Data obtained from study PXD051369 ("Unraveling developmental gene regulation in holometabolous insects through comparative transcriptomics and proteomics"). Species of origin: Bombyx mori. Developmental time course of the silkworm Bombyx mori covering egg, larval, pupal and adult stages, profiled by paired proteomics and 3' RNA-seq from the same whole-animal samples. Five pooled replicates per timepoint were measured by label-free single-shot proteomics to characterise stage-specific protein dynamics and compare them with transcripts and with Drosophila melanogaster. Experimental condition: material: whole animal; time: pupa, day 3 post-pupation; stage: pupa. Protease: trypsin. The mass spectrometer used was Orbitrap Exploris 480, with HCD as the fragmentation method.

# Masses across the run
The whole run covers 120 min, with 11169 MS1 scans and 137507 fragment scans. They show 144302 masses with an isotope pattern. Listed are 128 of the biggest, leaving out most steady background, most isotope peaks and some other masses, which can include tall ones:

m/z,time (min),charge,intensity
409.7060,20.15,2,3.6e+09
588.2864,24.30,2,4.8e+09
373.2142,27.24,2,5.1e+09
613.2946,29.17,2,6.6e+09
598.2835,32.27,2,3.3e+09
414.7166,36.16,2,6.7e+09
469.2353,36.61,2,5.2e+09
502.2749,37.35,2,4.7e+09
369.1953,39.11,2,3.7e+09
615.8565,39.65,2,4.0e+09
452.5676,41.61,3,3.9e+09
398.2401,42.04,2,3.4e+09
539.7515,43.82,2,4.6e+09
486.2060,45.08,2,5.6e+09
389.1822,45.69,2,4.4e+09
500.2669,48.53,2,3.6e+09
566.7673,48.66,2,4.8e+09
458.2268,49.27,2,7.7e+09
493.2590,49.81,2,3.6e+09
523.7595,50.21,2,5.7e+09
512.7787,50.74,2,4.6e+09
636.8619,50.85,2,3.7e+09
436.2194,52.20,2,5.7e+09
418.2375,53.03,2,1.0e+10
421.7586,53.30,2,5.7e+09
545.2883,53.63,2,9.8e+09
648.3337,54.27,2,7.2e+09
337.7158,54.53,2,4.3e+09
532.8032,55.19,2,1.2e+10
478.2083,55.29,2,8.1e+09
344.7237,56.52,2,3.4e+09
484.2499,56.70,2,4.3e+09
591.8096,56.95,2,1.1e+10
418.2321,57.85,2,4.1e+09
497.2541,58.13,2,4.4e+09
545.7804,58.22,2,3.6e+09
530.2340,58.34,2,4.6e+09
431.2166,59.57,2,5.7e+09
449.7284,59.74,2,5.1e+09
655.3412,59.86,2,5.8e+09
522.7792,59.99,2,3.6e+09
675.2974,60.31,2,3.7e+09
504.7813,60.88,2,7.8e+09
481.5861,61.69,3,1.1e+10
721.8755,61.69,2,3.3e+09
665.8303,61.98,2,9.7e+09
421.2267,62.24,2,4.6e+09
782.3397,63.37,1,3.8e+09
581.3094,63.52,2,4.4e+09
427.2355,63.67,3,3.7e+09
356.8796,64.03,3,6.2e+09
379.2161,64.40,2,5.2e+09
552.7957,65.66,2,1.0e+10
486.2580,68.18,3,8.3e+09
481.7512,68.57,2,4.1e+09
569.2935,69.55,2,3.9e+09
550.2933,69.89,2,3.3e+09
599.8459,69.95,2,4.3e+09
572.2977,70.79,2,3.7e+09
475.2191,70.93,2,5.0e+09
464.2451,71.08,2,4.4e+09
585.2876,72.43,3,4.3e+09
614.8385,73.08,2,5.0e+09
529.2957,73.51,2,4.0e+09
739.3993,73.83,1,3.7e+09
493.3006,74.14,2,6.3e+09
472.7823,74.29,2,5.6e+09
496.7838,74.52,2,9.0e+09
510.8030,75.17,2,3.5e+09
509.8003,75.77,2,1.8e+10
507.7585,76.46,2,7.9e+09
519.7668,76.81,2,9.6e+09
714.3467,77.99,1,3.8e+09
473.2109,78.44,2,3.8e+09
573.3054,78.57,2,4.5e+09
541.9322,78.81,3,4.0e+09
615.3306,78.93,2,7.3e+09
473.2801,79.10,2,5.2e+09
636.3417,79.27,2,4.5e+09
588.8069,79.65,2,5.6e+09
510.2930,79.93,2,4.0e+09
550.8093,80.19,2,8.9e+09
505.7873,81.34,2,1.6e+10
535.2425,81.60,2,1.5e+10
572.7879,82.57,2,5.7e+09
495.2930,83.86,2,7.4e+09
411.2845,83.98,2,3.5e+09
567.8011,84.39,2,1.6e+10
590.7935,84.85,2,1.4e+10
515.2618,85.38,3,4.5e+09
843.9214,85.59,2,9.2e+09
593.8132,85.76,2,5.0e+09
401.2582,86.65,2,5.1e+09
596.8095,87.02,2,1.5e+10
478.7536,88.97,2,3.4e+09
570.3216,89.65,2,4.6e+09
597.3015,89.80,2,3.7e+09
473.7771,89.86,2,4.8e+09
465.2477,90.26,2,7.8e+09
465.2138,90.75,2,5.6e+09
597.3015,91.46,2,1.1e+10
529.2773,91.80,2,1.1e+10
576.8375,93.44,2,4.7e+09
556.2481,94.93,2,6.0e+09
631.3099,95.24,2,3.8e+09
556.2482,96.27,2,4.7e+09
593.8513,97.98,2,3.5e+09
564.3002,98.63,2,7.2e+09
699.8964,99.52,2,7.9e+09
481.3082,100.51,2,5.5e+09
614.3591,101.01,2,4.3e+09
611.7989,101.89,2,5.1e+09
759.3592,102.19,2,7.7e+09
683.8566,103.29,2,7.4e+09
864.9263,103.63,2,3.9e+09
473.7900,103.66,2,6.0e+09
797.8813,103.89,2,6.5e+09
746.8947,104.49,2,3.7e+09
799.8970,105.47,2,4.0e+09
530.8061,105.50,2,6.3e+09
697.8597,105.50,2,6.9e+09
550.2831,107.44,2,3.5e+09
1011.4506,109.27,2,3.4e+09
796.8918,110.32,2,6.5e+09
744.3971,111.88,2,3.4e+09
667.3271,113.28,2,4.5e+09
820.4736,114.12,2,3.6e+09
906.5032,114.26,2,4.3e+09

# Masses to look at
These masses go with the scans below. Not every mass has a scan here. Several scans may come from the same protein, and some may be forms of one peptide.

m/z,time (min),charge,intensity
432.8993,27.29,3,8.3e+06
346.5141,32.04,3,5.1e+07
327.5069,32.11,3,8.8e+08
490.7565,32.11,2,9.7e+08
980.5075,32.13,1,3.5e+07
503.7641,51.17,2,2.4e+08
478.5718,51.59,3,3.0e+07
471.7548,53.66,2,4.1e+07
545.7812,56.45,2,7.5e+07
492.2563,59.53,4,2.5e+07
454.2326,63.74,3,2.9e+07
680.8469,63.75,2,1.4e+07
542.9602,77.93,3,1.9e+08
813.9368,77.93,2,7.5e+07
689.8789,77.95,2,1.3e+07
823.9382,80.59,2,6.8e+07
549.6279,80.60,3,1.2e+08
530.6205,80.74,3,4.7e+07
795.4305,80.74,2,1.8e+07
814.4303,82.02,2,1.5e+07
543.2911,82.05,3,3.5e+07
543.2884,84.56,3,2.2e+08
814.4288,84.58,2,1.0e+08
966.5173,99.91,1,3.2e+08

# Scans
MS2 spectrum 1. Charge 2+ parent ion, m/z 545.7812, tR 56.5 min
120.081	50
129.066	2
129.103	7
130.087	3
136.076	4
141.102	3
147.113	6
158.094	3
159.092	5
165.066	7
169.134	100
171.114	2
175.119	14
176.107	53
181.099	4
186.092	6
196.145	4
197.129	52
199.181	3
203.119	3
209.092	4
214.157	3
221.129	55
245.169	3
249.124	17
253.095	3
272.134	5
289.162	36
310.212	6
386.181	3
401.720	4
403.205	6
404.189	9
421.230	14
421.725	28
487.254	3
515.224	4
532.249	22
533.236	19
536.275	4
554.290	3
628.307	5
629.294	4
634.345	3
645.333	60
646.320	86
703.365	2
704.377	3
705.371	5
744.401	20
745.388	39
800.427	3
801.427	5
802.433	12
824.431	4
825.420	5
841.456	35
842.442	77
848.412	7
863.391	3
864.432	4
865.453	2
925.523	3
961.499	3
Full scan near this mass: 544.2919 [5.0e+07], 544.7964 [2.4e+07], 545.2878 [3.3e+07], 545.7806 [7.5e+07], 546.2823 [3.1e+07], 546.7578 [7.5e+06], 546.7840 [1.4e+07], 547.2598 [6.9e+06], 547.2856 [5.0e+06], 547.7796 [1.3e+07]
Interpreted peaks:
175.119,y1
289.162,y2
404.189,y3
533.236,y4
646.320,y5
745.388,y6
842.442,y7
421.725,y7^2
249.124,b2
158.094,y1-17
272.134,y2-17
386.181,y3-18
515.224,y4-18
628.307,y5-18
629.294,y5-17
824.431,y7-18
825.420,y7-17
221.129,a2
169.134,internal-PV-28
197.129,internal-PV
310.212,internal-PVL
120.081,F immonium
Best match: FTPVLEN[Deamidated]NR (confidence 0.98)

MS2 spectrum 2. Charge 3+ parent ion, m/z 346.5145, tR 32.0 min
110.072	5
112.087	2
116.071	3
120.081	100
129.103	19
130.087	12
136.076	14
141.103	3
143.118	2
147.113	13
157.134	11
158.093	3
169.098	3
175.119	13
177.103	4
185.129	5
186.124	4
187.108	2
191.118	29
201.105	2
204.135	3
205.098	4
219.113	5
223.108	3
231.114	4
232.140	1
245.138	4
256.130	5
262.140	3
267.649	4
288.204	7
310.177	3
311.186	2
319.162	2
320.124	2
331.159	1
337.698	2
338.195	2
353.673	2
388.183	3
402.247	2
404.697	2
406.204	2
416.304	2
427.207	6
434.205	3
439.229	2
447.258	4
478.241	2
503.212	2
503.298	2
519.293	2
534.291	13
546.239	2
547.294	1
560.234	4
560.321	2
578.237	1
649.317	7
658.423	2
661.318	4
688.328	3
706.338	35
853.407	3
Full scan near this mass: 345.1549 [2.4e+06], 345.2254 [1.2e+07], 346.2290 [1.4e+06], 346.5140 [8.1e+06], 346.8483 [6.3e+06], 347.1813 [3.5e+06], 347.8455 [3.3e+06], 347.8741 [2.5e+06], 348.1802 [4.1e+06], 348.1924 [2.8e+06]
Interpreted peaks:
147.113,y1
262.140,y2
447.258,y3
534.291,y4
267.649,y4^2
649.317,y5
706.338,y6
353.673,y6^2
853.407,y7
427.207,y7^2
185.129,b2
129.103,y1-18
130.087,y1-17
688.328,y6-18
157.134,a2
177.103,internal-FG-28
191.118,internal-AF-28
205.098,internal-FG
219.113,internal-AF
320.124,internal-FGD
388.183,internal-DSK[Carbamidomethyl]
503.212,internal-DSK[Carbamidomethyl]D
120.081,F immonium
Best match: IAFGDSK[Carbamidomethyl]DK (confidence 0.65); or IAFGDSKD[Carbamidomethyl]K (confidence 0.05)
Localization is not certain.

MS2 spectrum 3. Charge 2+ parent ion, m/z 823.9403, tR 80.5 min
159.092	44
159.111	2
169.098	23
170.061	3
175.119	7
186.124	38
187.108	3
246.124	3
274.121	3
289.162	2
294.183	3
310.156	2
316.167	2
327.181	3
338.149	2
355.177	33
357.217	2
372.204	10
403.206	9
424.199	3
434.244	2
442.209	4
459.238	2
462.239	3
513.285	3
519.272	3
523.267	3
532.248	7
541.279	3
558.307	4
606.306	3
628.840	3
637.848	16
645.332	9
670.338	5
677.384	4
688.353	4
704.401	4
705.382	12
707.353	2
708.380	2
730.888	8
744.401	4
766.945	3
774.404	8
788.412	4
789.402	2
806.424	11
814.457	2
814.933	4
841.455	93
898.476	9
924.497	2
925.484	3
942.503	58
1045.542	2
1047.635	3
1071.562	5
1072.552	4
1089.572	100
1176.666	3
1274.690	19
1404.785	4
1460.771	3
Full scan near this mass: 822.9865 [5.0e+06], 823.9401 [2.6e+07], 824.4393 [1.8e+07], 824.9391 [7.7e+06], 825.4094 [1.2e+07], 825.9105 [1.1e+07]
Against scan 1, this peptide measures about 556.32 Da heavier. The peaks in common include scan 1's y1 and y2. Moved by the same mass: scan 1's y4 to 1089.572 (y9 here).
Interpreted peaks:
175.119,y1
289.162,y2
403.206,y3
532.248,y4
645.332,y5
744.401,y6
841.455,y7
942.503,y8
1089.572,y9
1274.690,y10
637.848,y10^2
1460.771,y11
730.888,y11^2
774.404,y12^2
187.108,b2
558.307,b4
806.424,b6
924.497,y8-18
925.484,y8-17
1071.562,y9-18
1072.552,y9-17
628.840,y10-18^2
169.098,b2-18
355.177,b3-18
541.279,b4-17
688.353,b5-17
788.412,b6-18
789.402,b6-17
159.111,a2
814.933,prec-18^2
246.124,internal-SW-28
274.121,internal-SW
372.204,internal-WK[Carbamidomethyl]
434.244,internal-K[Carbamidomethyl]FT
459.238,internal-SWK[Carbamidomethyl]
519.272,internal-WK[Carbamidomethyl]F
606.306,internal-SWK[Carbamidomethyl]F
159.092,W immonium
Best match: VSWK[Carbamidomethyl]FTPVLENNR (confidence 0.90)

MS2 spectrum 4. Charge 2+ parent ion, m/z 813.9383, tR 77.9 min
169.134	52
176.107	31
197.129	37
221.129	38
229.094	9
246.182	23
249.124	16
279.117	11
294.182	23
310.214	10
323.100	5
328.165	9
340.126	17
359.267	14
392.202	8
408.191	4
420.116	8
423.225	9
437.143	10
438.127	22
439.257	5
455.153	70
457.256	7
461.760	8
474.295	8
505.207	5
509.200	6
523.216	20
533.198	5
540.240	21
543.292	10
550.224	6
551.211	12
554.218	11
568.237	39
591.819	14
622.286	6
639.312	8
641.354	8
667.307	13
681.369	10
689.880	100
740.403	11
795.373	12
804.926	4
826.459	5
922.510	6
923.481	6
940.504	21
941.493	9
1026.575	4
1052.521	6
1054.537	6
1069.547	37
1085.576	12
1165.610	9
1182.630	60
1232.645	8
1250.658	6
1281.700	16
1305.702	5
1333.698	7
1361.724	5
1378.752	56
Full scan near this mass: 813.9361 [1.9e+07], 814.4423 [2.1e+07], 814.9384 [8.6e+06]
Against scan 1, the neutral mass is about 536.31 Da heavier. The peaks in common include scan 1's b2. Shifted by that mass: that scan's y3 to 940.504 (y7 here), y4 to 1069.547 (y8 here), y5 to 1182.630 (y9 here), y6 to 1281.700 (y10 here), y7 to 1378.752 (y11 here).
Interpreted peaks:
294.182,y2
826.459,y6
940.504,y7
1069.547,y8
1182.630,y9
591.819,y9^2
1281.700,y10
641.354,y10^2
1378.752,y11
689.880,y11^2
740.403,y12^2
249.124,b2
1333.698,b11
923.481,y7-17
1052.521,y8-17
1165.610,y9-17
1361.724,y11-17
681.369,y11-17^2
328.165,b3-18
1054.537,b9-17
221.129,a2
1305.702,a11
804.926,prec-18^2
169.134,internal-PV-28
197.129,internal-PV
229.094,internal-NN
310.214,internal-PVL
439.257,internal-PVLE
Best match: FTPVLENNRVYFK (confidence 0.99)

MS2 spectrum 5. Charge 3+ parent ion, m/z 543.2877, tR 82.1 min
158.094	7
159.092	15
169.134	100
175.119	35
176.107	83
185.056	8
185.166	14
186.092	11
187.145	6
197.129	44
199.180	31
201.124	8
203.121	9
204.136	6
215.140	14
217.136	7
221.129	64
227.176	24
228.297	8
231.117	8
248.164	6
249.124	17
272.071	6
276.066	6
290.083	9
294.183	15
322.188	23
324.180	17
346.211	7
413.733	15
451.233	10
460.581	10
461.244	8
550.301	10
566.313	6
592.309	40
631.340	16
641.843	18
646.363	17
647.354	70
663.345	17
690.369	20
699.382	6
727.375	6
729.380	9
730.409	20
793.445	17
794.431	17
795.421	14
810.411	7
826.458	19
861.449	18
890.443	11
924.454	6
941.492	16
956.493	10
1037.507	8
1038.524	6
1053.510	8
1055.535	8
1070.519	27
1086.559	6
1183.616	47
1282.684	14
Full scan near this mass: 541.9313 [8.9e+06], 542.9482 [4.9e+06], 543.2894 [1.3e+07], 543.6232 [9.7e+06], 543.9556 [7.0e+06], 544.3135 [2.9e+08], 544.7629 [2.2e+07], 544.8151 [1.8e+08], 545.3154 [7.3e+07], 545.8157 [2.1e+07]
Relative to scan 4, this peptide measures about 0.98 Da heavier. Shared peaks include scan 4's b2, y2 and y6. Moved by the same mass, divided by the ion's charge: that scan's y7 to 941.492, y8 to 1070.519, y9 to 1183.616, y9^2 to 592.309, y10 to 1282.684.
Interpreted peaks:
294.183,y2
826.458,y6
413.733,y6^2
941.492,y7
1070.519,y8
1183.616,y9
592.309,y9^2
1282.684,y10
641.843,y10^2
690.369,y11^2
460.581,y11^3
249.124,b2
924.454,y7-17
1053.510,y8-17
231.117,b2-18
221.129,a2
566.313,internal-RVYF
Best match: FTPVLEN[Deamidated]NRVYFK (confidence 0.98)

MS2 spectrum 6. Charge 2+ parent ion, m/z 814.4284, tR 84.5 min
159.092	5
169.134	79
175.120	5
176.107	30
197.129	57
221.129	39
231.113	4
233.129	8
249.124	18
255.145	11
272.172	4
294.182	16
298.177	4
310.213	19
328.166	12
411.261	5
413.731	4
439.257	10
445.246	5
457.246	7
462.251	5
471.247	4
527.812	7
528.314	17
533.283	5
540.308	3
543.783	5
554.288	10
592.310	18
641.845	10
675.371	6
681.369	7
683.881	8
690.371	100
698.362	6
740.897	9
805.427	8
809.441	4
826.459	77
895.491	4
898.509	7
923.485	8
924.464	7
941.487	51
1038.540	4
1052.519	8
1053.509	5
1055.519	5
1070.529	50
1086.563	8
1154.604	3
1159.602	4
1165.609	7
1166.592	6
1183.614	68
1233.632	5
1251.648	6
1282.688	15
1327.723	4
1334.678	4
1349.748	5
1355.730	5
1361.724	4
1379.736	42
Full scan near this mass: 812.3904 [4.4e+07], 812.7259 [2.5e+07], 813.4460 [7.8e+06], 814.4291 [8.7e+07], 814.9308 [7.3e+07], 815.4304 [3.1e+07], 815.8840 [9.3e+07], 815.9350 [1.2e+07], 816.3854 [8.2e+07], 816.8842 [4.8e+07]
Same neutral mass as scan 5, at another charge, but 2 min later. The peaks in common include scan 5's y6^2, y7, y8, y9, y9^2, y10, y10^2 and y11^2.
Interpreted peaks:
294.182,y2
457.246,y3
826.459,y6
413.731,y6^2
941.487,y7
471.247,y7^2
1070.529,y8
1183.614,y9
592.310,y9^2
1282.688,y10
641.845,y10^2
1379.736,y11
690.371,y11^2
740.897,y12^2
249.124,b2
445.246,b4
1334.678,b11
924.464,y7-17
1052.519,y8-18
1053.509,y8-17
1165.609,y9-18
1166.592,y9-17
1361.724,y11-18
681.369,y11-18^2
231.113,b2-18
328.166,b3-18
1055.519,b9-17
221.129,a2
805.427,prec-18^2
169.134,internal-PV-28
197.129,internal-PV
298.177,internal-TPV
310.213,internal-PVL
411.261,internal-TPVL
439.257,internal-PVLE
533.283,internal-NRVY
554.288,internal-PVLEN[Deamidated]
Best match: FTPVLEN[Deamidated]NRVYFK (confidence 0.99)

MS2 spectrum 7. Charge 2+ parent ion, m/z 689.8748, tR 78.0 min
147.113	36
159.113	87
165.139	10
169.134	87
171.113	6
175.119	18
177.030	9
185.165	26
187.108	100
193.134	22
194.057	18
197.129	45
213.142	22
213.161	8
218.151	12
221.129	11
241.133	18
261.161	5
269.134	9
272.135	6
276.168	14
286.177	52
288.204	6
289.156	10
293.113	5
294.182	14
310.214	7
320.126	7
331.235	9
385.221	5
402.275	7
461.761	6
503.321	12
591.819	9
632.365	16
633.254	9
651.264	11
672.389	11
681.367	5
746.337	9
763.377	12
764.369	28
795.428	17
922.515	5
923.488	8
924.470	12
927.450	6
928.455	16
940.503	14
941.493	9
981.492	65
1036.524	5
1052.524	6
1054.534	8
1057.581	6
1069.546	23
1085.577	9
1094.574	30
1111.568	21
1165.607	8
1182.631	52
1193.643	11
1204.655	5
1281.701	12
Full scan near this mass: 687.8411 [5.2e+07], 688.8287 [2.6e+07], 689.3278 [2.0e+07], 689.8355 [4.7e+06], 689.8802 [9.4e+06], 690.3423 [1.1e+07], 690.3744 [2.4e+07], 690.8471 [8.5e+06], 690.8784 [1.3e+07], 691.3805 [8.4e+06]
Relative to scan 4, the neutral mass is about 248.13 Da lighter. The two peak together, so the shorter may have broken off the longer in the ion source. The peaks in common include scan 4's y2, y7, y8, y9, y9^2 and y10. Shifted by that mass: scan 4's b11 to 1085.577 (b9 here).
Interpreted peaks:
147.113,y1
294.182,y2
940.503,y7
1069.546,y8
1182.631,y9
591.819,y9^2
1281.701,y10
197.129,b2
310.214,b3
922.515,b8
461.761,b8^2
1085.577,b9
1052.524,y8-17
1165.607,y9-17
169.134,a2
1057.581,a9
681.367,prec-17^2
Best match: PVLENNRVYFK (confidence 0.99)

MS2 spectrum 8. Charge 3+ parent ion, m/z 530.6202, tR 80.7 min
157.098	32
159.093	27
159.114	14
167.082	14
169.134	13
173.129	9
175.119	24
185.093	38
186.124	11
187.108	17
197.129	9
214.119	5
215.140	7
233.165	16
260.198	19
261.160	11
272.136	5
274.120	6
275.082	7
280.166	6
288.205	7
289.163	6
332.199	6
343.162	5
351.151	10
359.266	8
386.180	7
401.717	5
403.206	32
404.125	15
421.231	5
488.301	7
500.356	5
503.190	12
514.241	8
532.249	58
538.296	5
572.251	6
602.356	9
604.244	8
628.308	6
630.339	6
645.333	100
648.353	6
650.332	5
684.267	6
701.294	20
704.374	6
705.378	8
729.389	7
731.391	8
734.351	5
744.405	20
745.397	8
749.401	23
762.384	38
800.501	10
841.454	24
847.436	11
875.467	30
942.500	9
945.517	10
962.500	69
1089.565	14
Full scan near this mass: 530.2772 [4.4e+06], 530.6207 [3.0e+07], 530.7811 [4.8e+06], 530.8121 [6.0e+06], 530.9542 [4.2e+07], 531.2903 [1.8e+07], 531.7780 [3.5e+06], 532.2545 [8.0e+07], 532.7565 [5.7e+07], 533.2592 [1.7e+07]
Compared with scan 3, the neutral mass is about 57.03 Da lighter. Shared peaks include that scan's y2, y3, y4, y5, y6, y7, y8 and y9. Shifted by that mass: scan 3's b6 to 749.401.
Interpreted peaks:
175.119,y1
289.163,y2
403.206,y3
532.249,y4
645.333,y5
744.405,y6
841.454,y7
421.231,y7^2
942.500,y8
1089.565,y9
187.108,b2
648.353,b5
749.401,b6
945.517,b8
272.136,y2-17
386.180,y3-17
514.241,y4-18
628.308,y5-17
630.339,b5-18
731.391,b6-18
159.114,a2
169.134,internal-PV-28
197.129,internal-PV
274.120,internal-SW
159.093,W immonium
Best match: VSWKFTPVLENNR (confidence 0.99)

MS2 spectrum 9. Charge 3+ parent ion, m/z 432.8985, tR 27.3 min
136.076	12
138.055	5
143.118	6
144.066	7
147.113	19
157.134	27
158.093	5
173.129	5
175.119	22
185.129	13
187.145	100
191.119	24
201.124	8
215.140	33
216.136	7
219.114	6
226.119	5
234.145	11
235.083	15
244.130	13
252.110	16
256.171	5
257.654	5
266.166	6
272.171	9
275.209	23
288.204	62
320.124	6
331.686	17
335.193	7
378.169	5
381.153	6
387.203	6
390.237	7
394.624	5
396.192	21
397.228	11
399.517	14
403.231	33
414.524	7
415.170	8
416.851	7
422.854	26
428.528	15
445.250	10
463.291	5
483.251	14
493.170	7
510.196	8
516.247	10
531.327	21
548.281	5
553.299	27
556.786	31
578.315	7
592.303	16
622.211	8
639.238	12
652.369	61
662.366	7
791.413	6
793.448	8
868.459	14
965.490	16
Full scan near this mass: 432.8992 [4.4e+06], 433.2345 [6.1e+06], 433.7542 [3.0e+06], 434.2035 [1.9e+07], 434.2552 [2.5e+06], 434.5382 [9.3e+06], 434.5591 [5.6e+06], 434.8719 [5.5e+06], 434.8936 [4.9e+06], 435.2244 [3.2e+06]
Interpreted peaks:
147.113,y1
234.145,y2
335.193,y3
463.291,y4
578.315,y5
793.448,y7
397.228,y7^2
965.490,y9
483.251,y9^2
556.786,y10^2
592.303,y11^2
185.129,b2
216.136,y2-18
157.134,a2
Best match: IAFGDSKDKTSK (confidence 0.99)

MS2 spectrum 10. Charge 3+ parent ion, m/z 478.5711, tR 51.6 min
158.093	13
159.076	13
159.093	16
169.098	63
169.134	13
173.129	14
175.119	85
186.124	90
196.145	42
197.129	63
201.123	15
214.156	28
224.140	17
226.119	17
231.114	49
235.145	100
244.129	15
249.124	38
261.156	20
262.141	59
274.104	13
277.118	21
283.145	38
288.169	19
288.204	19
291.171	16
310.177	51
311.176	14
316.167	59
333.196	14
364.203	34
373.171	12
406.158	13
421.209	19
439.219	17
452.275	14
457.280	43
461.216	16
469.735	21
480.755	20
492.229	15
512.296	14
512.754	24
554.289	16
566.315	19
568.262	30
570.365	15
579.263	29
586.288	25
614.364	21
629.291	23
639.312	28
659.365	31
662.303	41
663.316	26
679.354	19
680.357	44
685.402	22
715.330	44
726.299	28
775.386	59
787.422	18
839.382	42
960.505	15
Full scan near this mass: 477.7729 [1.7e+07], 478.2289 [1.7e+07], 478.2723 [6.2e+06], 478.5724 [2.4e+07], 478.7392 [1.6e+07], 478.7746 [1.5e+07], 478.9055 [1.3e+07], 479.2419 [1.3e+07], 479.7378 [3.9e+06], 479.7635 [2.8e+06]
Interpreted peaks:
262.141,y2
492.229,y4
579.263,y5
726.299,y6
839.382,y7
512.754,y8^2
586.288,y9^2
244.129,y2-18
373.171,y3-18
662.303,y6-64
775.386,y7-64
960.505,y8-64
480.755,y8-64^2
554.289,y9-64^2
235.145,a2
Best match: VYFK[Carbamidomethyl]IM[Oxidation]STEDK (confidence 0.80); or [Carbamidomethyl]-VYFKIM[Oxidation]STEDK (confidence 0.05)
Localization is not certain.

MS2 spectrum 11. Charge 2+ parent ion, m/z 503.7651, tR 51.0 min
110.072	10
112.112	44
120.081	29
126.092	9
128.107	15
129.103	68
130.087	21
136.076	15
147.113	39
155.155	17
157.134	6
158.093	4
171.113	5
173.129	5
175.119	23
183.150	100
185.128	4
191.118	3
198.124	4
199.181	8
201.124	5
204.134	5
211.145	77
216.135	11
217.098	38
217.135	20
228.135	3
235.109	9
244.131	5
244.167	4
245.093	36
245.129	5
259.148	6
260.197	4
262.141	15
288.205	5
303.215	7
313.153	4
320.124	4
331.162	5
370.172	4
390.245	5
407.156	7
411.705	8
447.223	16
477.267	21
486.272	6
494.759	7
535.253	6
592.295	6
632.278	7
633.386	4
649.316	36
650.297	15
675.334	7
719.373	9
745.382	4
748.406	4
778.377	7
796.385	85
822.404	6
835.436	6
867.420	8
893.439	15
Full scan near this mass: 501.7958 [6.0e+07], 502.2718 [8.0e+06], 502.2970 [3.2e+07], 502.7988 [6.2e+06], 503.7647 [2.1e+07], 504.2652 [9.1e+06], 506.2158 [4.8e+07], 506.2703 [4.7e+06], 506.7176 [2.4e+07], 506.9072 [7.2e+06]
Interpreted peaks: none made
Best match: no confident match

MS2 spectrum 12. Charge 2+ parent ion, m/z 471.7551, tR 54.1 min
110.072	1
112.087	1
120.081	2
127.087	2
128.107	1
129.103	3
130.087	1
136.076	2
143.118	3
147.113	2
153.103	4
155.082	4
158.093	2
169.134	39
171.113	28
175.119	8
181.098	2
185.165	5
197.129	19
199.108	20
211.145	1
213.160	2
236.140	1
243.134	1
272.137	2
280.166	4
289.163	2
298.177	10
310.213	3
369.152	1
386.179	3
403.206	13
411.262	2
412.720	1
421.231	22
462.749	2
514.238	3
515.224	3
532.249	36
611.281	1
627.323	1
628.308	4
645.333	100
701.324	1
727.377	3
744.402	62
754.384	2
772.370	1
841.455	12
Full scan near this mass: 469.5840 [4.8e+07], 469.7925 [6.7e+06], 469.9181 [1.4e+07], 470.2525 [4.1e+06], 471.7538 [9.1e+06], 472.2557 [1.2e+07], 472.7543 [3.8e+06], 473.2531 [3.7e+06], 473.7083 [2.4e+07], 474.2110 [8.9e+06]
Relative to scan 8, the neutral mass is about 647.34 Da lighter. Shared peaks include scan 8's y1, y2, y3, y4, y5, y6, y7 and y7^2. Moved by the same mass: scan 8's b8 to 298.177 (b3 here).
Interpreted peaks:
175.119,y1
289.163,y2
403.206,y3
532.249,y4
645.333,y5
744.402,y6
841.455,y7
421.231,y7^2
199.108,b2
298.177,b3
411.262,b4
158.093,y1-17
272.137,y2-17
386.179,y3-17
514.238,y4-18
515.224,y4-17
627.323,y5-18
628.308,y5-17
727.377,y6-17
412.720,y7-17^2
181.098,b2-18
280.166,b3-18
171.113,a2
462.749,prec-18^2
169.134,internal-PV-28
185.165,internal-VL-28
197.129,internal-PV
213.160,internal-VL
243.134,internal-LE
310.213,internal-PVL
112.087,R-17 immonium
Best match: TPVLENNR (confidence 0.99)

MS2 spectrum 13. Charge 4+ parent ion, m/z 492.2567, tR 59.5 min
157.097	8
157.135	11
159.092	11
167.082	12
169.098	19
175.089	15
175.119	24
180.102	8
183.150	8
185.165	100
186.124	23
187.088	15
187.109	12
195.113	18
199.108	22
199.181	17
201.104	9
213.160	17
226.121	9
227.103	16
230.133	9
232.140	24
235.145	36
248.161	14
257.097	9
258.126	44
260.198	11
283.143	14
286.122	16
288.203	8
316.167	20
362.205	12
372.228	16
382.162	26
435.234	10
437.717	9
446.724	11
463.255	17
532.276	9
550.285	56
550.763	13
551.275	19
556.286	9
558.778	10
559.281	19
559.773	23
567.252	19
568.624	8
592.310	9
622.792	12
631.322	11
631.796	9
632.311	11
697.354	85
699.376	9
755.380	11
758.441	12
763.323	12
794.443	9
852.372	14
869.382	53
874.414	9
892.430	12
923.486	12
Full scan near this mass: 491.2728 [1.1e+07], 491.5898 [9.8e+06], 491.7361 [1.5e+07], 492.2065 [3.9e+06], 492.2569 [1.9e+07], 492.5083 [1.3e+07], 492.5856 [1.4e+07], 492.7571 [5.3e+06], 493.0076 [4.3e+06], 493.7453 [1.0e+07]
Interpreted peaks:
260.198,y2
794.443,y6
923.486,y7
556.286,y9^2
157.097,b1
Best match: [Carbamidomethyl]-VYFKIM[Oxidation]STEDKQYLK (confidence 0.20); or VYFK[Carbamidomethyl]IM[Oxidation]STEDKQYLK (confidence 0.20)
Localization is not certain.

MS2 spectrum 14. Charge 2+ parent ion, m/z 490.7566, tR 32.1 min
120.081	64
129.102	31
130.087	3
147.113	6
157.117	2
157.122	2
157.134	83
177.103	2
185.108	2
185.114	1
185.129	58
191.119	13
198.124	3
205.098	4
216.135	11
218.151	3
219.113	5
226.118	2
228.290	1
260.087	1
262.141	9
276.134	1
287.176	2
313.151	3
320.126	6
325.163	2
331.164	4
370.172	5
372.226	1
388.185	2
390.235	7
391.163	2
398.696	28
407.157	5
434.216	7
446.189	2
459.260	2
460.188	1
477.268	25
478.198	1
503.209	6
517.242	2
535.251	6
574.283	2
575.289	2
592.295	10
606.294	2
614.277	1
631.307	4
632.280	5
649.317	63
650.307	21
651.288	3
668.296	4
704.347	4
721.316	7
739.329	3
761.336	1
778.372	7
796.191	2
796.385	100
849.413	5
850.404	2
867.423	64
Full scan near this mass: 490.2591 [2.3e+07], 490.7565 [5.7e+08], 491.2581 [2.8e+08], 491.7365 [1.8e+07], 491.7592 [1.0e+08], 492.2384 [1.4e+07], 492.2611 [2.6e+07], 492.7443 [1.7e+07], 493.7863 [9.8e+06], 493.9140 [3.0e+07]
Against scan 9, this peptide measures about 316.18 Da lighter. Recurring here: that scan's b2 and y1. Moved by the same mass, divided by the ion's charge: scan 9's y5 to 262.141 (y2 here), y7 to 477.268 (y4 here), y9 to 649.317 (y6 here), y9^2 to 325.163 (y6^2 here), y10^2 to 398.696 (y7^2 here).
Interpreted peaks:
147.113,y1
262.141,y2
390.235,y3
477.268,y4
592.295,y5
649.317,y6
325.163,y6^2
796.385,y7
398.696,y7^2
867.423,y8
434.216,y8^2
185.129,b2
129.102,y1-18
130.087,y1-17
372.226,y3-18
459.260,y4-18
574.283,y5-18
631.307,y6-18
778.372,y7-18
849.413,y8-18
850.404,y8-17
157.134,a2
177.103,internal-FG-28
191.119,internal-AF-28
198.124,internal-SK-18
205.098,internal-FG
216.135,internal-SK
219.113,internal-AF
260.087,internal-GDS
276.134,internal-AFG
313.151,internal-DSK-18
320.126,internal-FGD
331.164,internal-DSK
388.185,internal-GDSK
391.163,internal-AFGD
407.157,internal-FGDS
446.189,internal-DSKD
120.081,F immonium
Best match: IAFGDSKDK (confidence 0.99)

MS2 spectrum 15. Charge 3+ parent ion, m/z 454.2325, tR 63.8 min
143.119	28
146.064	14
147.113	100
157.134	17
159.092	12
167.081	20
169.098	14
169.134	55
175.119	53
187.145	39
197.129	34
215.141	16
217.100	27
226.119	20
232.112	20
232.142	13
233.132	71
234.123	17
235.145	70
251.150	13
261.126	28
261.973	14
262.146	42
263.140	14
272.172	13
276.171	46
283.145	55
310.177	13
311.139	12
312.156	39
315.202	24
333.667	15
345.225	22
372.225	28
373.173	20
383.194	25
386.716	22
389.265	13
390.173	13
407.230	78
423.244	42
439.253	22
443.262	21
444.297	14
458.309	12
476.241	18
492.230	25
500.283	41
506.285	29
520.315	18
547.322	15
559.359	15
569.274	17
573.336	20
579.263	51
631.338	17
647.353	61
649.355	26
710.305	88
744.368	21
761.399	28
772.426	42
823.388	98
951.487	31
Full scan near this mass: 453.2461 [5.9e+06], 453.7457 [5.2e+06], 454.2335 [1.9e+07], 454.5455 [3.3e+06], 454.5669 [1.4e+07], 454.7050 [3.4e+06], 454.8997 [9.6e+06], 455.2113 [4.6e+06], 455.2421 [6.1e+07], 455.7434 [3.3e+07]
Interpreted peaks:
147.113,y1
492.230,y4
579.263,y5
710.305,y6
823.388,y7
951.487,y8
476.241,y8^2
263.140,b2
373.173,y3-18
235.145,a2
Best match: VYFKIMSTEDK (confidence 0.99)

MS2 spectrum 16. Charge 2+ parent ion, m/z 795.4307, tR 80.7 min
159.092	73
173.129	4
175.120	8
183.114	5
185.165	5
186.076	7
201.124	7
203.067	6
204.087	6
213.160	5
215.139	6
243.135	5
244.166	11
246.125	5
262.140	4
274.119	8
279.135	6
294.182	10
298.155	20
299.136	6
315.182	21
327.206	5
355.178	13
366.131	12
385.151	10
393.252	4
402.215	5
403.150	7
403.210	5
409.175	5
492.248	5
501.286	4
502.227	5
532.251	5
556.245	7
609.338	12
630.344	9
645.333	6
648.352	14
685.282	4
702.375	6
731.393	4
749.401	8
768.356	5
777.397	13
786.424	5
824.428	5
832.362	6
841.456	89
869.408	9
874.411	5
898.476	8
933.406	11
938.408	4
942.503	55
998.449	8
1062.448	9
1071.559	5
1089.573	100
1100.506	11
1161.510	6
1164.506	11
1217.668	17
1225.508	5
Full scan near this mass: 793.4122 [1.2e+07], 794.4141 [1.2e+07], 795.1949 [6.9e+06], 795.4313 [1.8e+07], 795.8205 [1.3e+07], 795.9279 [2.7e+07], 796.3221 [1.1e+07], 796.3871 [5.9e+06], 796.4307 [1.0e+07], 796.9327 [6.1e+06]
The same neutral mass as scan 8, in a different charge state and at about the same time. Shared peaks include scan 8's b6, y1, y3, y4, y5, y7, y8 and y9.
Interpreted peaks:
175.120,y1
403.210,y3
532.251,y4
645.333,y5
841.456,y7
942.503,y8
1089.573,y9
1217.668,y10
609.338,y10^2
702.375,y11^2
501.286,b4
648.352,b5
749.401,b6
824.428,y7-17
1071.559,y9-18
355.178,b3-18
630.344,b5-18
731.393,b6-18
786.424,prec-18^2
185.165,internal-VL-28
213.160,internal-VL
215.139,internal-LE-28
243.135,internal-LE
246.125,internal-SW-28
274.119,internal-SW
315.182,internal-WK
402.215,internal-SWK
159.092,W immonium
Best match: VSWKFTPVLENNR (confidence 0.90)
Likely interfering peptide: SDYYETFEFM[Oxidation]DK (2+, m/z 795.82): b2 203.067, y2 262.140, b3 366.131, y3 409.175, y4 556.245, y6 832.362, y7 933.406, y8 1062.448, y9 1225.508

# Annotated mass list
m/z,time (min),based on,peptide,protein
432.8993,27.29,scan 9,IAFGDSKDKTSK,Low molecular mass lipoprotein PBMHP-6 (P09334)
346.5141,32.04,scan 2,IAFGDSK[Carbamidomethyl]DK (uncertain),"Low molecular mass lipoprotein PBMHP-6 (P09334), if the peptide is right"
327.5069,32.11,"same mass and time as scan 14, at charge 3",IAFGDSKDK,Low molecular mass lipoprotein PBMHP-6 (P09334)
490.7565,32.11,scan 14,IAFGDSKDK,Low molecular mass lipoprotein PBMHP-6 (P09334)
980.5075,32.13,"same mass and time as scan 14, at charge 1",IAFGDSKDK,Low molecular mass lipoprotein PBMHP-6 (P09334)
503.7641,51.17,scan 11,not assigned,-
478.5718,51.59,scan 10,VYFK[Carbamidomethyl]IM[Oxidation]STEDK (site uncertain),Low molecular mass lipoprotein PBMHP-6 (P09334)
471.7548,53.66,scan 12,TPVLENNR,Low molecular mass lipoprotein PBMHP-6 (P09334)
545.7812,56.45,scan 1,FTPVLEN[Deamidated]NR,Low molecular mass lipoprotein PBMHP-6 (P09334)
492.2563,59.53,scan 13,[Carbamidomethyl]-VYFKIM[Oxidation]STEDKQYLK (only a guess),"Low molecular mass lipoprotein PBMHP-6 (P09334), if the peptide is right"
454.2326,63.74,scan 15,VYFKIMSTEDK,Low molecular mass lipoprotein PBMHP-6 (P09334)
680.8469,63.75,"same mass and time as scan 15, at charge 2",VYFKIMSTEDK,Low molecular mass lipoprotein PBMHP-6 (P09334)
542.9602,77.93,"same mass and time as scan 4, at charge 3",FTPVLENNRVYFK,Low molecular mass lipoprotein PBMHP-6 (P09334)
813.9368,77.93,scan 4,FTPVLENNRVYFK,Low molecular mass lipoprotein PBMHP-6 (P09334)
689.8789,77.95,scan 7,PVLENNRVYFK,Low molecular mass lipoprotein PBMHP-6 (P09334)
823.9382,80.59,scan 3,VSWK[Carbamidomethyl]FTPVLENNR,Low molecular mass lipoprotein PBMHP-6 (P09334)
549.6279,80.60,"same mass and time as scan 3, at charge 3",VSWK[Carbamidomethyl]FTPVLENNR,Low molecular mass lipoprotein PBMHP-6 (P09334)
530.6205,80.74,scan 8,VSWKFTPVLENNR,Low molecular mass lipoprotein PBMHP-6 (P09334)
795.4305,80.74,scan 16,VSWKFTPVLENNR,Low molecular mass lipoprotein PBMHP-6 (P09334)
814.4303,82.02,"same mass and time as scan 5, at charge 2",FTPVLEN[Deamidated]NRVYFK,Low molecular mass lipoprotein PBMHP-6 (P09334)
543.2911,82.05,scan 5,FTPVLEN[Deamidated]NRVYFK,Low molecular mass lipoprotein PBMHP-6 (P09334)
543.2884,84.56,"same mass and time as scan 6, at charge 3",FTPVLEN[Deamidated]NRVYFK,Low molecular mass lipoprotein PBMHP-6 (P09334)
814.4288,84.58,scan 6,FTPVLEN[Deamidated]NRVYFK,Low molecular mass lipoprotein PBMHP-6 (P09334)
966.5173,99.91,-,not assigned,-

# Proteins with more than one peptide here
- Scans 1, 3, 4, 5, 6, 7, 8, 9, 10, 12, 14, 15 and 16: 8 peptides of Low molecular mass lipoprotein PBMHP-6 (P09334). These scans cover residues 131-142 and 144-167 of its 256 residues. Scans 2 and 13 may belong here too.